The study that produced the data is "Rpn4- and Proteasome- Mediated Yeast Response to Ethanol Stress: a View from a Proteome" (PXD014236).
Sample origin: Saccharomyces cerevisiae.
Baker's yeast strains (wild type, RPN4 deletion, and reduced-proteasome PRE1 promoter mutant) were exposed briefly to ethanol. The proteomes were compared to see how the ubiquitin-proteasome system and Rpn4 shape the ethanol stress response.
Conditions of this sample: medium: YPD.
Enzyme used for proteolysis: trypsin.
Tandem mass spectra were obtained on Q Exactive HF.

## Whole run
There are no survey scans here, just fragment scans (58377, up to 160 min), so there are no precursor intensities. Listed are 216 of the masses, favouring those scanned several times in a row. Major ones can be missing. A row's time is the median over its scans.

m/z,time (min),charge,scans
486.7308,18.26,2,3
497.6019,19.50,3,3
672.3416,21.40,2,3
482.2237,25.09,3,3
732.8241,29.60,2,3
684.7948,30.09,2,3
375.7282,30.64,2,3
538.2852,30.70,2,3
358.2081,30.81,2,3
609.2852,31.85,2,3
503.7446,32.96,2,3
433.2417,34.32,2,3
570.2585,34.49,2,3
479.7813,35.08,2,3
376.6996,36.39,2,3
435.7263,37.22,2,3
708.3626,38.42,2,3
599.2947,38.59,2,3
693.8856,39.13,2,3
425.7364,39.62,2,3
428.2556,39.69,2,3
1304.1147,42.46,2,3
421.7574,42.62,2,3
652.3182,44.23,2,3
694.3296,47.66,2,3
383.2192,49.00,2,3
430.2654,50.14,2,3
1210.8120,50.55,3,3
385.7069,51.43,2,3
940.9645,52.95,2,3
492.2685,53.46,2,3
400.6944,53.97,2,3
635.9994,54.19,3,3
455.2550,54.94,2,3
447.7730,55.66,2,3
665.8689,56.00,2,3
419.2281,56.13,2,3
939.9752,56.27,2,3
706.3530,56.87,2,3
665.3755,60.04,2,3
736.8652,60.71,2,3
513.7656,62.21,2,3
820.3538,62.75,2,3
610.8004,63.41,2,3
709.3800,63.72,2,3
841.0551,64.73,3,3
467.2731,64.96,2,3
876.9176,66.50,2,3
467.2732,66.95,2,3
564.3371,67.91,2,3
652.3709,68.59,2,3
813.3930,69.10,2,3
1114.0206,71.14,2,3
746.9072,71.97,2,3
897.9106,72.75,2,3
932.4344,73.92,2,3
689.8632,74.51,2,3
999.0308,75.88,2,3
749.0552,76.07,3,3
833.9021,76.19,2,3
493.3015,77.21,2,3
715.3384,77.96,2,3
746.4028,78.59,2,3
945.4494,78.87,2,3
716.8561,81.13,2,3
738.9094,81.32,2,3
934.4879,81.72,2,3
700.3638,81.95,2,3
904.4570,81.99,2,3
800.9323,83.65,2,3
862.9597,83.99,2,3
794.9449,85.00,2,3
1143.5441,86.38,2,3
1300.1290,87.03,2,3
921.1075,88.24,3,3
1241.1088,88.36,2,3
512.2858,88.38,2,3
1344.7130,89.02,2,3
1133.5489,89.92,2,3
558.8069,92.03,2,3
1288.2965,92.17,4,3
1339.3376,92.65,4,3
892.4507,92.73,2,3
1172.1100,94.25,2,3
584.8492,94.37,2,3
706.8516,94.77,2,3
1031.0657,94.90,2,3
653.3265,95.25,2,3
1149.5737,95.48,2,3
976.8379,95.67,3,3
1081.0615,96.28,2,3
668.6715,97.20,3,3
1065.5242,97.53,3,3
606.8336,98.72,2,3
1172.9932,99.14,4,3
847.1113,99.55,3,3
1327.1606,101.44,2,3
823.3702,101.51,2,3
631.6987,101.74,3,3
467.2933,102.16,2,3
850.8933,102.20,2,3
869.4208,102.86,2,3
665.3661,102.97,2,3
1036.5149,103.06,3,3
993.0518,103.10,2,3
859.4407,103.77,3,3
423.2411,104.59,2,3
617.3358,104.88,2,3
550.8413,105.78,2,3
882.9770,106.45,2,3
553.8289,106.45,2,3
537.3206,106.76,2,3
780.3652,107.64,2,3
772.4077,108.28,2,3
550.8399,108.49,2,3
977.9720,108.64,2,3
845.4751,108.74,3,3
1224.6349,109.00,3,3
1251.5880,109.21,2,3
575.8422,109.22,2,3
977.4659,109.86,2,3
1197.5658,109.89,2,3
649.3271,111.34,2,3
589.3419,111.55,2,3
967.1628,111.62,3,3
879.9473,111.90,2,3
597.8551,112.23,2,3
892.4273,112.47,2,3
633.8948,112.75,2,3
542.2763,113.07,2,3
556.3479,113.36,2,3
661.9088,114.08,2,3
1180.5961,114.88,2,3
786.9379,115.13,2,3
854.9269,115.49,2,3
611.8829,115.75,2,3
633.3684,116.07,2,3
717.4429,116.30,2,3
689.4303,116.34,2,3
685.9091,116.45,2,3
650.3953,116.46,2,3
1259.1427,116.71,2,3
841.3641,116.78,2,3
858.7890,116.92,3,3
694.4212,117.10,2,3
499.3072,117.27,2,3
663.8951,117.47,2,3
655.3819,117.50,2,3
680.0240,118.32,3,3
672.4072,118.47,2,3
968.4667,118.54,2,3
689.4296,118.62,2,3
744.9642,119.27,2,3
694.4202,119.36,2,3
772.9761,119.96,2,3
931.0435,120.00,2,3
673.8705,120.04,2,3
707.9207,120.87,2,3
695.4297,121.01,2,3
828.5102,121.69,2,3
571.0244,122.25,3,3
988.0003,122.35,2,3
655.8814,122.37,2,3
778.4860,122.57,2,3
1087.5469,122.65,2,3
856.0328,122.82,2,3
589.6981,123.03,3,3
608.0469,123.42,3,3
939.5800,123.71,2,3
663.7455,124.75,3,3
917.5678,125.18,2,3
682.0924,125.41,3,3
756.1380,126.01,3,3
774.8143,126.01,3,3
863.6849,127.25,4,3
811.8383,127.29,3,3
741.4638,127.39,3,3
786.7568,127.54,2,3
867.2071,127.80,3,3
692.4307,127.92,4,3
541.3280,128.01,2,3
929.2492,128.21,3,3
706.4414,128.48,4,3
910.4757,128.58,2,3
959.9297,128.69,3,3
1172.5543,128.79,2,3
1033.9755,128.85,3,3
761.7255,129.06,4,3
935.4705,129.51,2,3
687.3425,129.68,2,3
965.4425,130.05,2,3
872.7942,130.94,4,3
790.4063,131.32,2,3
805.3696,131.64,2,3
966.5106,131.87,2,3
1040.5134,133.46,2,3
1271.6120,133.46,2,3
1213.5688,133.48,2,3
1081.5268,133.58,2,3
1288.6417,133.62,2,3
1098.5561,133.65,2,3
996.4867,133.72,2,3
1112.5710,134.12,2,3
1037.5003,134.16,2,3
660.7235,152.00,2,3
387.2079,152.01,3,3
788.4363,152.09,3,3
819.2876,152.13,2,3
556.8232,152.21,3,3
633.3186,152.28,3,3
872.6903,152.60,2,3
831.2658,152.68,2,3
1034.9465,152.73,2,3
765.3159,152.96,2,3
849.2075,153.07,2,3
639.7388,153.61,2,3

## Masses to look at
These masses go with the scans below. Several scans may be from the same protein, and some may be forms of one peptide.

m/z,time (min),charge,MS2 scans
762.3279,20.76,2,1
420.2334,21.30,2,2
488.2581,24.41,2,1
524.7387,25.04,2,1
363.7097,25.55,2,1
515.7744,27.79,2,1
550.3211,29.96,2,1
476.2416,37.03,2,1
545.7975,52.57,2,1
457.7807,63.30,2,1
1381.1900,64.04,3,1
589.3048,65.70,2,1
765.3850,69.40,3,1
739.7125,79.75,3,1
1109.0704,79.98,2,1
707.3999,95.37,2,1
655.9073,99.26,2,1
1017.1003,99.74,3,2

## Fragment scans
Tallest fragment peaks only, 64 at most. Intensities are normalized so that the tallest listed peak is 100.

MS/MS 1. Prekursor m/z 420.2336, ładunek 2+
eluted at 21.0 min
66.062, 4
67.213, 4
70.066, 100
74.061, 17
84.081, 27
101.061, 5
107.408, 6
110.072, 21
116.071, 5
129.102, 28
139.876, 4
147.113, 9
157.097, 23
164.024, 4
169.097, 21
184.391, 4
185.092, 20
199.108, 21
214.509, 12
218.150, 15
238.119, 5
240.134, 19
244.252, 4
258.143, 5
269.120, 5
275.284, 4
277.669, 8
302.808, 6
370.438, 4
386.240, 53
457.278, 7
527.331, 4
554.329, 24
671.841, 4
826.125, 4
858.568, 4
Sequence: TPSPAPAAK, probability 0.99
Protein: Actin-binding protein (ABP1, P15891)
Peaks accounted for: {"70.07": "imm P", "74.06": "a1", "84.08": "imm K-NH3", "129.10": "y1-H2O", "147.11": "y1", "157.10": "internal PS-CO", "169.10": "internal PA", "185.09": "internal PS", "199.11": "b2", "218.15": "y2", "240.13": "internal APA", "258.14": "a3", "277.67": "y6^2+", "386.24": "y4", "457.28": "y5", "554.33": "y6"}

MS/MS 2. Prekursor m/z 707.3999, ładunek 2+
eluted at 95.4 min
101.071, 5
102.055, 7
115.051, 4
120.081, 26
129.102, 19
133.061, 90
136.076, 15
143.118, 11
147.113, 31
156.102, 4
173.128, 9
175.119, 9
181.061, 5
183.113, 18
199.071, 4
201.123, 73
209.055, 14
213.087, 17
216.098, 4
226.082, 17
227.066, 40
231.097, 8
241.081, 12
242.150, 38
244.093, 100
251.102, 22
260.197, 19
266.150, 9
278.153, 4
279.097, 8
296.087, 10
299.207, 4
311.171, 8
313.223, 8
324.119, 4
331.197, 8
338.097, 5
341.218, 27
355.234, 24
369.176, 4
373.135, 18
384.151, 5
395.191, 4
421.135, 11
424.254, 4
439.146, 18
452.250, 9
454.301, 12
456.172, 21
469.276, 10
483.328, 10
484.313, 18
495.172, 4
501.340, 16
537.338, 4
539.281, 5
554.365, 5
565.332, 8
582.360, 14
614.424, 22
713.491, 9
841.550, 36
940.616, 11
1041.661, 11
Sequence: DQETVGAVIQLLK, probability 0.99
Protein: DNA-directed RNA polymerase II subunit RPB4 (RPB4, P20433)
Peaks accounted for: {"101.07": "imm Q", "102.06": "imm E", "129.10": "y1-H2O", "147.11": "y1", "216.10": "a2", "226.08": "b2-H2O", "227.07": "b2-NH3", "244.09": "b2", "260.20": "y2", "341.22": "internal VIQ", "355.23": "internal IQL", "373.14": "b3", "454.30": "internal VIQL", "456.17": "b4-H2O", "483.33": "y4-H2O", "484.31": "y4-NH3", "501.34": "y4", "614.42": "y5", "713.49": "y6", "841.55": "y8", "940.62": "y9", "1041.66": "y10"}

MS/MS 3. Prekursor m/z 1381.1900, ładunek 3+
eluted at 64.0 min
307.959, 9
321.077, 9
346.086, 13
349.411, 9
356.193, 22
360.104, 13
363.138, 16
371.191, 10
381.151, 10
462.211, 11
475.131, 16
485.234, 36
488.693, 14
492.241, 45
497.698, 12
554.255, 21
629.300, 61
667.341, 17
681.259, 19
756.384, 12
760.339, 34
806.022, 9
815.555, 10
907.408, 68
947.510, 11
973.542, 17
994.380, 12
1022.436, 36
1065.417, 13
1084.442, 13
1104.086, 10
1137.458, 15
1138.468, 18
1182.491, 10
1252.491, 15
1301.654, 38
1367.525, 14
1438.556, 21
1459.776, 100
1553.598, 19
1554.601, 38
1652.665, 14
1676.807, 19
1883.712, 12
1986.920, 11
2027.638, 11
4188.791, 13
Sequence: HENANDETTAVEDEDDDLDEDDVN[Deamidated]ADDDDFMHSETR picked at isotope +2, probability 0.85
Protein: DNA-directed RNA polymerase II subunit RPB4 (RPB4, P20433)
Peaks accounted for: {"346.09": "internal DDD", "360.10": "internal DED", "363.14": "b3-H2O", "381.15": "b3", "475.13": "internal DEDD", "492.24": "y4", "497.70": "b9-H2O^2+", "629.30": "y5", "681.26": "b6", "760.34": "y6", "907.41": "y7", "994.38": "b9-H2O", "1022.44": "y8", "1065.42": "b10-H2O", "1137.46": "y9", "1138.47": "y9 iso1", "1182.49": "b11", "1252.49": "y10", "1367.53": "y11", "1438.56": "y12", "1553.60": "y13", "1554.60": "y13 iso1", "1652.67": "y14"}

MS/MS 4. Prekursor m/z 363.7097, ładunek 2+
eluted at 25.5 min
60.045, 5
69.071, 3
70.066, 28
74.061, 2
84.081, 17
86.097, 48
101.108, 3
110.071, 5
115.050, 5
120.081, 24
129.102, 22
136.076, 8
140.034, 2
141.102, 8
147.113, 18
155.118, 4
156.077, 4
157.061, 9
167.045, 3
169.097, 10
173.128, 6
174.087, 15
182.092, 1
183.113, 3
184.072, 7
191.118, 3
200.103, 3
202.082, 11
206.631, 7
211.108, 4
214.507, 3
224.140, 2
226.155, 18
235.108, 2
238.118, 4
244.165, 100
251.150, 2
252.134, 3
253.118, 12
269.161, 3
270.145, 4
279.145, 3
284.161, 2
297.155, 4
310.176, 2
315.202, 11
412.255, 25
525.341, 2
Sequence: NSIPAPK, probability 0.99
Protein: Actin-binding protein (ABP1, P15891)
Peaks accounted for: {"60.05": "imm S", "70.07": "imm P", "84.08": "imm K-NH3", "86.10": "imm L/I", "101.11": "imm K", "129.10": "y1-H2O", "141.10": "internal PA-CO", "147.11": "y1", "169.10": "internal PA", "174.09": "a2", "184.07": "b2-H2O", "202.08": "b2", "206.63": "y4^2+", "226.16": "y2-H2O", "244.17": "y2", "297.16": "b3-H2O", "315.20": "y3", "412.26": "y4", "525.34": "y5"}

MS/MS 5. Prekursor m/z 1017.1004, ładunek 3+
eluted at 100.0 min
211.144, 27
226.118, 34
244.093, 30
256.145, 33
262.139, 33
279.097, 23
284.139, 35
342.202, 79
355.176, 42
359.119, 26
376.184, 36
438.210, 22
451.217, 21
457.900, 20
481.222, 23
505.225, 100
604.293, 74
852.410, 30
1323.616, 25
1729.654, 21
Sequence: ENPWATAEYDYDAAEDNELTFVENDK, probability 0.90
Protein: Actin-binding protein (ABP1, P15891)
Peaks accounted for: {"244.09": "b2", "256.15": "internal PW-CO", "262.14": "y2", "279.10": "internal YD", "284.14": "internal PW", "355.18": "internal PWA", "359.12": "internal EDN", "376.18": "y3", "505.23": "y4", "604.29": "y5", "852.41": "y7", "1323.62": "y11"}

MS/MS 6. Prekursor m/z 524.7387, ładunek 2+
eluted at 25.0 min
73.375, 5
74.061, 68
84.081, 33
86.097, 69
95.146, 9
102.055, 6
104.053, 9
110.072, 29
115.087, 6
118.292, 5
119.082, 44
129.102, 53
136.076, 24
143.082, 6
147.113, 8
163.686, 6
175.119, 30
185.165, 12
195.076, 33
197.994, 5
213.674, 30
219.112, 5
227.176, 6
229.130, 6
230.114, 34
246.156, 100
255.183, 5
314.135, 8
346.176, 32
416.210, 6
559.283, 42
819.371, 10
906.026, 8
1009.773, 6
Sequence: TQMEPTDAR, probability 0.98
Protein: Aminopeptidase 2, mitochondrial (APE2, P32454)
Peaks accounted for: {"74.06": "a1", "102.06": "imm E", "104.05": "imm M", "175.12": "y1", "229.13": "y2-NH3", "230.11": "b2", "246.16": "y2", "314.14": "internal PTD", "559.28": "y5", "819.37": "y7"}

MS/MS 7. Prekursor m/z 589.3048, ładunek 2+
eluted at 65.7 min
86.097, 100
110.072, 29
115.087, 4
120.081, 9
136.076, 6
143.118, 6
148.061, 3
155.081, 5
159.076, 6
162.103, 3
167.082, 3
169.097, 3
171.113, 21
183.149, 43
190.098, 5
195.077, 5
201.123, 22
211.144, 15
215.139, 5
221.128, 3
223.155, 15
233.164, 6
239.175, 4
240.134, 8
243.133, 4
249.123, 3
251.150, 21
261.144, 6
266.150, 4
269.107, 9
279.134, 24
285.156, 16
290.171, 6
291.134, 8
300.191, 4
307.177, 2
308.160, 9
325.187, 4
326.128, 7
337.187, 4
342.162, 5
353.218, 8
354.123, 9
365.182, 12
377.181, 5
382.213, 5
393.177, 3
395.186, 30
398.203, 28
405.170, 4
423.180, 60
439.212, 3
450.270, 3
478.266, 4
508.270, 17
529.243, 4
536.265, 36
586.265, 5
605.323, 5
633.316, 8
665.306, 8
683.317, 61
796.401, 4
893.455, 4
Sequence: IGNPLPGMHIE, probability 0.99
Protein: Actin-binding protein (ABP1, P15891)
Peaks accounted for: {"86.10": "imm L/I", "110.07": "imm H", "143.12": "a2", "148.06": "y1", "155.08": "internal PG", "171.11": "b2", "183.15": "internal PL-CO", "211.14": "internal PL", "223.16": "internal HI-CO", "243.13": "y2-H2O", "251.15": "internal HI", "261.14": "y2", "269.11": "internal MH", "285.16": "b3", "325.19": "internal NPL", "326.13": "internal GMH", "342.16": "y6^2+", "365.18": "b4-NH3", "398.20": "y3", "423.18": "internal PGMH", "439.21": "internal GMHI", "478.27": "b5-NH3", "529.24": "y4", "536.27": "internal PGMHI", "586.27": "y5", "633.32": "internal PLPGMH", "665.31": "y6-H2O", "683.32": "y6", "796.40": "y7", "893.46": "y8"}

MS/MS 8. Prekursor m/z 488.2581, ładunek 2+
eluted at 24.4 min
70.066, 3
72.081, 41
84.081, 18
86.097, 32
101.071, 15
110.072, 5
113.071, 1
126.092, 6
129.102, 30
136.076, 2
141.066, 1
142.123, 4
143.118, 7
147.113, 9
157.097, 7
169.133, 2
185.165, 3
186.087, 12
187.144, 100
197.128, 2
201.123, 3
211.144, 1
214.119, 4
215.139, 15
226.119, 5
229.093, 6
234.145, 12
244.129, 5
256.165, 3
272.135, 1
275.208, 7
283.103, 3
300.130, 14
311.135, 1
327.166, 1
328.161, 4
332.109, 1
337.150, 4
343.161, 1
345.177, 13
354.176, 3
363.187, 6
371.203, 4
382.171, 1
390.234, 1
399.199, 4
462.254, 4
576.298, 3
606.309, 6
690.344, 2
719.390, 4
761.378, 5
Sequence: TLANNVESK, probability 0.99
Protein: Small ribosomal subunit protein uS13A (RPS18A, P0CX55)
Peaks accounted for: {"72.08": "imm V", "84.08": "imm K-NH3", "86.10": "imm L/I", "129.10": "y1-H2O", "147.11": "y1", "186.09": "internal AN", "187.14": "a2", "197.13": "b2-H2O", "214.12": "internal NV", "215.14": "b2", "229.09": "internal NN", "234.15": "y2", "300.13": "internal ANN", "328.16": "internal NNV", "343.16": "internal NVE", "345.18": "y3-H2O", "363.19": "y3", "399.20": "internal ANNV", "462.25": "y4", "576.30": "y5", "690.34": "y6", "761.38": "y7"}

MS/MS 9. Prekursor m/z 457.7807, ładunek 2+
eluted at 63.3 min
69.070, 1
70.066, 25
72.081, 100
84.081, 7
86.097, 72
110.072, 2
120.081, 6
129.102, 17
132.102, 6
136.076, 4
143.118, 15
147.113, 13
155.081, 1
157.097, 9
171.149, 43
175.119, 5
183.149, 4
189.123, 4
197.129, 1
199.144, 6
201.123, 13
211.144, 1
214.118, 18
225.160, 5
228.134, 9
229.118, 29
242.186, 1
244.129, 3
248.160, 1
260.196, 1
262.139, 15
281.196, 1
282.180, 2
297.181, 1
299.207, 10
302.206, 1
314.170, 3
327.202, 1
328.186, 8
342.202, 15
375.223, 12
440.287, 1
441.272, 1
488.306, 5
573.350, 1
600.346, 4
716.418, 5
Sequence: VVDLLLDK, probability 0.99
Protein: Aminopeptidase 2, mitochondrial (APE2, P32454)
Peaks accounted for: {"72.08": "imm V", "84.08": "imm K-NH3", "86.10": "imm L/I", "129.10": "y1-H2O", "147.11": "y1", "171.15": "a2", "199.14": "b2", "201.12": "internal DL-CO", "229.12": "internal DL", "244.13": "y2-H2O", "262.14": "y2", "314.17": "b3", "328.19": "internal VDL", "342.20": "internal DLL", "375.22": "y3", "441.27": "internal VDLL", "488.31": "y4", "716.42": "y6"}

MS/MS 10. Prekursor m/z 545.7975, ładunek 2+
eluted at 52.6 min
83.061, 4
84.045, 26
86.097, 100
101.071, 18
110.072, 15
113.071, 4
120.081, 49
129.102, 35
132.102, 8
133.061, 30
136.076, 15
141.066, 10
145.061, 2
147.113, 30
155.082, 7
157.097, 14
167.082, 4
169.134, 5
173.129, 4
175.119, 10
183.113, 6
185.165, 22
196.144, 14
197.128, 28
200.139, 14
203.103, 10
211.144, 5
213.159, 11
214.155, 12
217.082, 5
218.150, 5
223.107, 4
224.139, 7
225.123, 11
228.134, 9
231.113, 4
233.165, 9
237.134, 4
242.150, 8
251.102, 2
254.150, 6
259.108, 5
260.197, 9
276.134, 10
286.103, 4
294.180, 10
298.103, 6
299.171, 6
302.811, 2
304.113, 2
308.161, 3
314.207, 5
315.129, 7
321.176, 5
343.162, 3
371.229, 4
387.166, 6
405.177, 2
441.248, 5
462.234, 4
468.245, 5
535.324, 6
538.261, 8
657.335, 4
Sequence: QLGQEFQLK, probability 0.98
Protein: DNA-directed RNA polymerase II subunit RPB4 (RPB4, P20433)
Peaks accounted for: {"84.05": "imm E-H2O", "86.10": "imm L/I", "101.07": "a1", "120.08": "imm F", "129.10": "y1-H2O", "147.11": "y1", "214.16": "a2", "224.14": "b2-H2O", "225.12": "b2-NH3", "242.15": "b2", "260.20": "y2", "299.17": "b3", "315.13": "internal GQE", "371.23": "y3-NH3", "387.17": "internal QEF-H2O", "405.18": "internal QEF", "535.32": "y4", "538.26": "b5-H2O"}

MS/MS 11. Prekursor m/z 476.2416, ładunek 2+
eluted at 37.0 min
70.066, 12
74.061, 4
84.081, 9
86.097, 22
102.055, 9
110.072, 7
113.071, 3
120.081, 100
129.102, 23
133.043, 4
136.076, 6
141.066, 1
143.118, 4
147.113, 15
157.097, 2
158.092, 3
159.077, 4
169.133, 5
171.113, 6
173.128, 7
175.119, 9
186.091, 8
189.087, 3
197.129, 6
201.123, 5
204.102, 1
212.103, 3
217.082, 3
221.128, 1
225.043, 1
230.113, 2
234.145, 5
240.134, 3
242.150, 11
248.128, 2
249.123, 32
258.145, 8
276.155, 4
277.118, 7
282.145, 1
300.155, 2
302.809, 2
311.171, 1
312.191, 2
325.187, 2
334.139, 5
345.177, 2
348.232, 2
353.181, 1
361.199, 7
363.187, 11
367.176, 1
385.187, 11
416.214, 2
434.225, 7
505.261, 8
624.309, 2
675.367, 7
Sequence: FEGLAASEK, probability 0.99
Protein: Actin-binding protein (ABP1, P15891)
Peaks accounted for: {"84.08": "imm K-NH3", "86.10": "imm L/I", "102.06": "imm E", "120.08": "imm F", "129.10": "y1-H2O", "141.07": "internal AS-H2O", "143.12": "internal GL-CO", "147.11": "y1", "159.08": "internal AS", "171.11": "internal GL", "189.09": "internal SE-CO", "212.10": "internal AAS-H2O", "217.08": "internal SE", "230.11": "internal AAS", "242.15": "internal GLA", "249.12": "a2", "258.15": "y2-H2O", "276.16": "y2", "277.12": "b2", "282.15": "internal EGL-H2O", "300.16": "internal EGL", "334.14": "b3", "345.18": "y3-H2O", "363.19": "y3", "416.21": "y4-H2O", "434.23": "y4", "505.26": "y5", "675.37": "y7"}

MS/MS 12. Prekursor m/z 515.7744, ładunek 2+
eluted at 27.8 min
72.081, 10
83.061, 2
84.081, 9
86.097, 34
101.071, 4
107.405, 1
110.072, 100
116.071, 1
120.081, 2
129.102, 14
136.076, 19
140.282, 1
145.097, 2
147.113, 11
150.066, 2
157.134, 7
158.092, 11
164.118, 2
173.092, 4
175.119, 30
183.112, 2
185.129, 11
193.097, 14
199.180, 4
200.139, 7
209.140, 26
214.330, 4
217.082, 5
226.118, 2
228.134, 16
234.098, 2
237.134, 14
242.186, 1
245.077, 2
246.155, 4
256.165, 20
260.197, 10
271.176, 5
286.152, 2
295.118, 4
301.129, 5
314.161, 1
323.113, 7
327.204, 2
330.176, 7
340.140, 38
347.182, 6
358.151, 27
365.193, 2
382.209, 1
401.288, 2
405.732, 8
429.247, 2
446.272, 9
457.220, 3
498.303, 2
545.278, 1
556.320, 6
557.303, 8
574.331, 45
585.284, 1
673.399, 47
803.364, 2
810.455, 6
Sequence: GYHVQVTAR, probability 0.99
Protein: Actin-binding protein (ABP1, P15891)
Peaks accounted for: {"72.08": "imm V", "101.07": "imm Q", "110.07": "imm H", "136.08": "imm Y", "145.10": "internal TA-CO", "158.09": "y1-NH3", "173.09": "internal TA", "175.12": "y1", "193.10": "a2", "200.14": "internal VQ-CO", "209.14": "internal HV-CO", "228.13": "internal VQ", "237.13": "internal HV", "246.16": "y2", "301.13": "internal YH", "327.20": "internal VQV", "330.18": "y3-NH3", "340.14": "b3-H2O", "358.15": "b3", "365.19": "internal HVQ", "405.73": "y7^2+", "429.25": "y4-NH3", "446.27": "y4", "457.22": "b4", "556.32": "y5-H2O", "557.30": "y5-NH3", "574.33": "y5", "585.28": "b5", "673.40": "y6", "810.46": "y7"}

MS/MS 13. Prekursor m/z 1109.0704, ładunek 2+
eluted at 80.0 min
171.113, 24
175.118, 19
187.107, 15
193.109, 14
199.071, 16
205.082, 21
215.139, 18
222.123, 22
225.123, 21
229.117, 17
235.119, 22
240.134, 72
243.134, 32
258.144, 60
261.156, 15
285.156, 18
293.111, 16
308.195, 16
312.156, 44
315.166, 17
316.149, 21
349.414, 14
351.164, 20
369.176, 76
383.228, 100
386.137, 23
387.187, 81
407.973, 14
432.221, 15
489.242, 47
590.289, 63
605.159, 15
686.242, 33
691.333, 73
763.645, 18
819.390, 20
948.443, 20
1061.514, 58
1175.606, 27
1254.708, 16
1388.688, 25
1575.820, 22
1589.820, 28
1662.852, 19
Sequence: EKELESIDVLLEQTTGGNNK, probability 0.90
Protein: DNA-directed RNA polymerase II subunit RPB4 (RPB4, P20433)
Peaks accounted for: {"215.14": "internal EL-CO", "225.12": "internal EL-H2O", "229.12": "internal ID", "240.13": "b2-H2O", "243.13": "internal EL", "258.14": "b2", "261.16": "y2", "316.15": "internal SID", "369.18": "b3-H2O", "387.19": "b3", "432.22": "y4", "489.24": "y5", "590.29": "y6", "691.33": "y7", "819.39": "y8", "948.44": "y9", "1061.51": "y10", "1388.69": "y13"}

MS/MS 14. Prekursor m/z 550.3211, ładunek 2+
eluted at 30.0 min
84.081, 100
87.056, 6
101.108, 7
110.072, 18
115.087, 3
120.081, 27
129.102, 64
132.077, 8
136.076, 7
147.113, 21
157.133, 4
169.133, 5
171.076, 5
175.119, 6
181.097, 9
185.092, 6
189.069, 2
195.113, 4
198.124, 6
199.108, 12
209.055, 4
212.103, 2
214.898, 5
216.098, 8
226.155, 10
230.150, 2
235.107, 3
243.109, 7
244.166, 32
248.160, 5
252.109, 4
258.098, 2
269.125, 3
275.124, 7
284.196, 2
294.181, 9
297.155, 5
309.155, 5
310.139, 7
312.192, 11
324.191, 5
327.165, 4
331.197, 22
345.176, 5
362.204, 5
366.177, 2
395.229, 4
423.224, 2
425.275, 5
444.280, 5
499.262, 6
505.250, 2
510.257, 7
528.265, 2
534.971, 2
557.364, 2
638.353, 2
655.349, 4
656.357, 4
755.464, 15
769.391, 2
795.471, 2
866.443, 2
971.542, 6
Sequence: KSEPTIISPK, probability 0.99
Protein: Actin-binding protein (ABP1, P15891)
Peaks accounted for: {"84.08": "imm K-NH3", "101.11": "a1", "129.10": "y1-H2O", "147.11": "y1", "198.12": "b2-H2O", "199.11": "b2-NH3", "226.16": "y2-H2O", "244.17": "y2", "294.18": "internal PTI-H2O", "312.19": "internal PTI", "327.17": "b3-H2O", "331.20": "y3", "345.18": "b3", "425.28": "internal PTII", "444.28": "y4", "557.36": "y5", "638.35": "b6-H2O", "656.36": "b6", "755.46": "y7", "971.54": "y9"}

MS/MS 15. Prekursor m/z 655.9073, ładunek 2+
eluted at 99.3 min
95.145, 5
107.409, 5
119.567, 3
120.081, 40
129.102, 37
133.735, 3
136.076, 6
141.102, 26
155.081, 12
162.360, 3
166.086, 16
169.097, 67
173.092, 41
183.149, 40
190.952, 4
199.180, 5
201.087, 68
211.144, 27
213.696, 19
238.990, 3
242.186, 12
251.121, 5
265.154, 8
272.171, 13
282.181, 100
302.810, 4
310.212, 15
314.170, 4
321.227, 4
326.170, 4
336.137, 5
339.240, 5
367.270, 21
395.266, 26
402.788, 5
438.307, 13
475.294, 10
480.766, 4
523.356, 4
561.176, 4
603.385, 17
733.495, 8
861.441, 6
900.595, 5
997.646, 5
Sequence: EAIPALIKPIVF, probability 0.99
Protein: Aminopeptidase 2, mitochondrial (APE2, P32454)
Peaks accounted for: {"120.08": "imm F", "166.09": "y1", "173.09": "a2", "201.09": "b2", "265.15": "y2", "282.18": "internal AIP", "310.21": "internal PIV", "314.17": "b3", "339.24": "internal IKP", "395.27": "internal IPAL", "438.31": "internal KPIV", "475.29": "y4", "523.36": "internal PALIK", "603.39": "y5", "900.60": "y8", "997.65": "y9"}

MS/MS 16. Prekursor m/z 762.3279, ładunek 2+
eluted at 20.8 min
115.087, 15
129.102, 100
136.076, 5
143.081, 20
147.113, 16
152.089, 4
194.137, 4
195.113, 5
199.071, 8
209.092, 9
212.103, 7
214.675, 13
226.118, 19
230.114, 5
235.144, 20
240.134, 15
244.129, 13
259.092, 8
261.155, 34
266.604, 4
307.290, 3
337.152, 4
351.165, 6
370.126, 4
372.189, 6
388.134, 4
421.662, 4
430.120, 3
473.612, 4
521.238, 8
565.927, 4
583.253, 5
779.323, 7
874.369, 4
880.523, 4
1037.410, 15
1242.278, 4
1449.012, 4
Sequence: AASEKEEEEMENK, probability 0.99
Protein: Actin-binding protein (ABP1, P15891)
Peaks accounted for: {"115.09": "a2", "129.10": "y1-H2O", "143.08": "b2", "147.11": "y1", "212.10": "b3-H2O", "230.11": "b3", "244.13": "y2-NH3", "261.16": "y2", "370.13": "internal EEE-H2O", "372.19": "y3-H2O", "388.13": "internal EEE", "521.24": "y4", "583.25": "y9^2+", "779.32": "y6", "874.37": "b8", "1037.41": "y8"}

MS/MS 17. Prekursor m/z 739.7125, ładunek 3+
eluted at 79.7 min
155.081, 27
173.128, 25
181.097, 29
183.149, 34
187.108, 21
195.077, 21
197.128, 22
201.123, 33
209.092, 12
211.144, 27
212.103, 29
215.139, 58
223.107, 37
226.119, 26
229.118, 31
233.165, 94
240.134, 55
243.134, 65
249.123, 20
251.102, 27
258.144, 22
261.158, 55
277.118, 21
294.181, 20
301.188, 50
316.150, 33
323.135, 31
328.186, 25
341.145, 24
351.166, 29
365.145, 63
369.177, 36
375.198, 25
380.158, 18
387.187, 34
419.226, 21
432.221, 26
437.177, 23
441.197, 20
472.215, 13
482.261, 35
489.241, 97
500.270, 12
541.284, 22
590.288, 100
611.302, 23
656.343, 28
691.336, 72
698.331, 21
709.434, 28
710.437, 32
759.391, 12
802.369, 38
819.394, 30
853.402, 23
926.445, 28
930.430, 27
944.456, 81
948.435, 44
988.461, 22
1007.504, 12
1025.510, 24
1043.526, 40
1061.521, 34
The same neutral mass as scan 13, at another charge and at about the same time. The peaks in common include scan 13's y2, y4, y5, y6, y7, y8, y9 and y10.
Sequence: EKELESIDVLLEQTTGGNNK, probability 0.99
Protein: DNA-directed RNA polymerase II subunit RPB4 (RPB4, P20433)
Peaks accounted for: {"173.13": "internal SI-CO", "201.12": "internal SI", "215.14": "internal EL-CO", "229.12": "internal ID", "240.13": "b2-H2O", "243.13": "internal EL", "258.14": "b2", "261.16": "y2", "316.15": "internal SID", "328.19": "internal IDV", "369.18": "b3-H2O", "375.20": "y3", "387.19": "b3", "432.22": "y4", "472.22": "y5-NH3", "482.26": "b4-H2O", "489.24": "y5", "500.27": "b4", "590.29": "y6", "611.30": "b5-H2O", "691.34": "y7", "698.33": "b6-H2O", "802.37": "y8-NH3", "819.39": "y8", "926.45": "b8-H2O", "930.43": "y9-H2O", "944.46": "b8", "948.44": "y9", "1025.51": "b9-H2O", "1043.53": "b9", "1061.52": "y10"}

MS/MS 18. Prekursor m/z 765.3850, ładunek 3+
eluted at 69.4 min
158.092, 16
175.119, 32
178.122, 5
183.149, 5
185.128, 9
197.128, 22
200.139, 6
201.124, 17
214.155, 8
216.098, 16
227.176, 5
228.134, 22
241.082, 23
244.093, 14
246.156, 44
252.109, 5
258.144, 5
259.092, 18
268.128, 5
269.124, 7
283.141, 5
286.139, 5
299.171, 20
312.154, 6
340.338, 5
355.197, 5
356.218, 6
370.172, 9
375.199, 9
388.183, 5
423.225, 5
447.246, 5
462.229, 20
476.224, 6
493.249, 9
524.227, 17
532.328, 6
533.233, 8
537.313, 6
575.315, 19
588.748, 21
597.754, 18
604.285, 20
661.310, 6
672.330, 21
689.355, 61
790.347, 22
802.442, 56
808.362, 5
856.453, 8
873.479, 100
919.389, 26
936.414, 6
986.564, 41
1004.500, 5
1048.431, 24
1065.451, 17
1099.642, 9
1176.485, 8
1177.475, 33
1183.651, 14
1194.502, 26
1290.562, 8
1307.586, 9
Sequence: QINHQGEEEELIALNLSEAR picked at isotope +1, probability 0.99
Protein: DNA-directed RNA polymerase II subunit RPB4 (RPB4, P20433)
Peaks accounted for: {"158.09": "y1-NH3", "175.12": "y1", "185.13": "internal IA", "200.14": "internal IN-CO", "201.12": "internal LS", "214.16": "a2", "227.18": "internal LI", "228.13": "internal IN", "241.08": "internal EE-H2O", "246.16": "y2", "252.11": "internal NH", "259.09": "internal EE", "299.17": "internal ALN", "356.22": "internal ELI", "375.20": "y3", "462.23": "y4", "476.22": "b4-NH3", "493.25": "b4", "524.23": "b9-H2O^2+", "533.23": "b9^2+", "575.32": "y5", "588.75": "b10-H2O^2+", "597.75": "b10^2+", "604.29": "b5-NH3", "661.31": "b6-NH3", "672.33": "y6-NH3", "689.36": "y6", "790.35": "b7-NH3", "802.44": "y7", "856.45": "y8-NH3", "873.48": "y8", "919.39": "b8-NH3", "936.41": "b8", "986.56": "y9", "1048.43": "b9-NH3", "1065.45": "b9", "1099.64": "y10", "1176.49": "b10-H2O", "1177.48": "b10-NH3", "1194.50": "b10", "1290.56": "b11-NH3", "1307.59": "b11"}

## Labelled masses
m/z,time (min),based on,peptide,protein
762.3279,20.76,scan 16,AASEKEEEEMENK,ABP1
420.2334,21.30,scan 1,TPSPAPAAK,ABP1
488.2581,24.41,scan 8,TLANNVESK,RPS18A
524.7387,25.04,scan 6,TQMEPTDAR,APE2
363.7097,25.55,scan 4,NSIPAPK,ABP1
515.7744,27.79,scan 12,GYHVQVTAR,ABP1
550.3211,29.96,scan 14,KSEPTIISPK,ABP1
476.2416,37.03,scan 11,FEGLAASEK,ABP1
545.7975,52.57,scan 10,QLGQEFQLK,RPB4
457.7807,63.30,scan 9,VVDLLLDK,APE2
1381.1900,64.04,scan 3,HENANDETTAVEDEDDDLDEDDVN[Deamidated]ADDDDFMHSETR picked at isotope +2,RPB4
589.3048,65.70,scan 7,IGNPLPGMHIE,ABP1
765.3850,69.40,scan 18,QINHQGEEEELIALNLSEAR picked at isotope +1,RPB4
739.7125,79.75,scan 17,EKELESIDVLLEQTTGGNNK,RPB4
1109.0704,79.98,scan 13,EKELESIDVLLEQTTGGNNK,RPB4
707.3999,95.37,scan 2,DQETVGAVIQLLK,RPB4
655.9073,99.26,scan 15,EAIPALIKPIVF,APE2
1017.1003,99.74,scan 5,ENPWATAEYDYDAAEDNELTFVENDK,ABP1

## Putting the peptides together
- Scans 1, 4, 5, 7, 11, 12, 14 and 16: 8 peptides of Actin-binding protein (ABP1, P15891). These scans cover residues 113-121, 181-189, 359-375, 382-391, 415-425, 480-486 and 533-558 of its 592 residues.
- Scans 2, 3, 10, 13, 17 and 18: 5 peptides of DNA-directed RNA polymerase II subunit RPB4 (RPB4, P20433). These scans cover residues 28-56, 84-139 and 156-168 of its 221 residues.
- Scans 6, 9 and 15: 3 peptides of Aminopeptidase 2, mitochondrial (APE2, P32454). These scans cover residues 225-233, 372-379 and 774-785 of its 952 residues.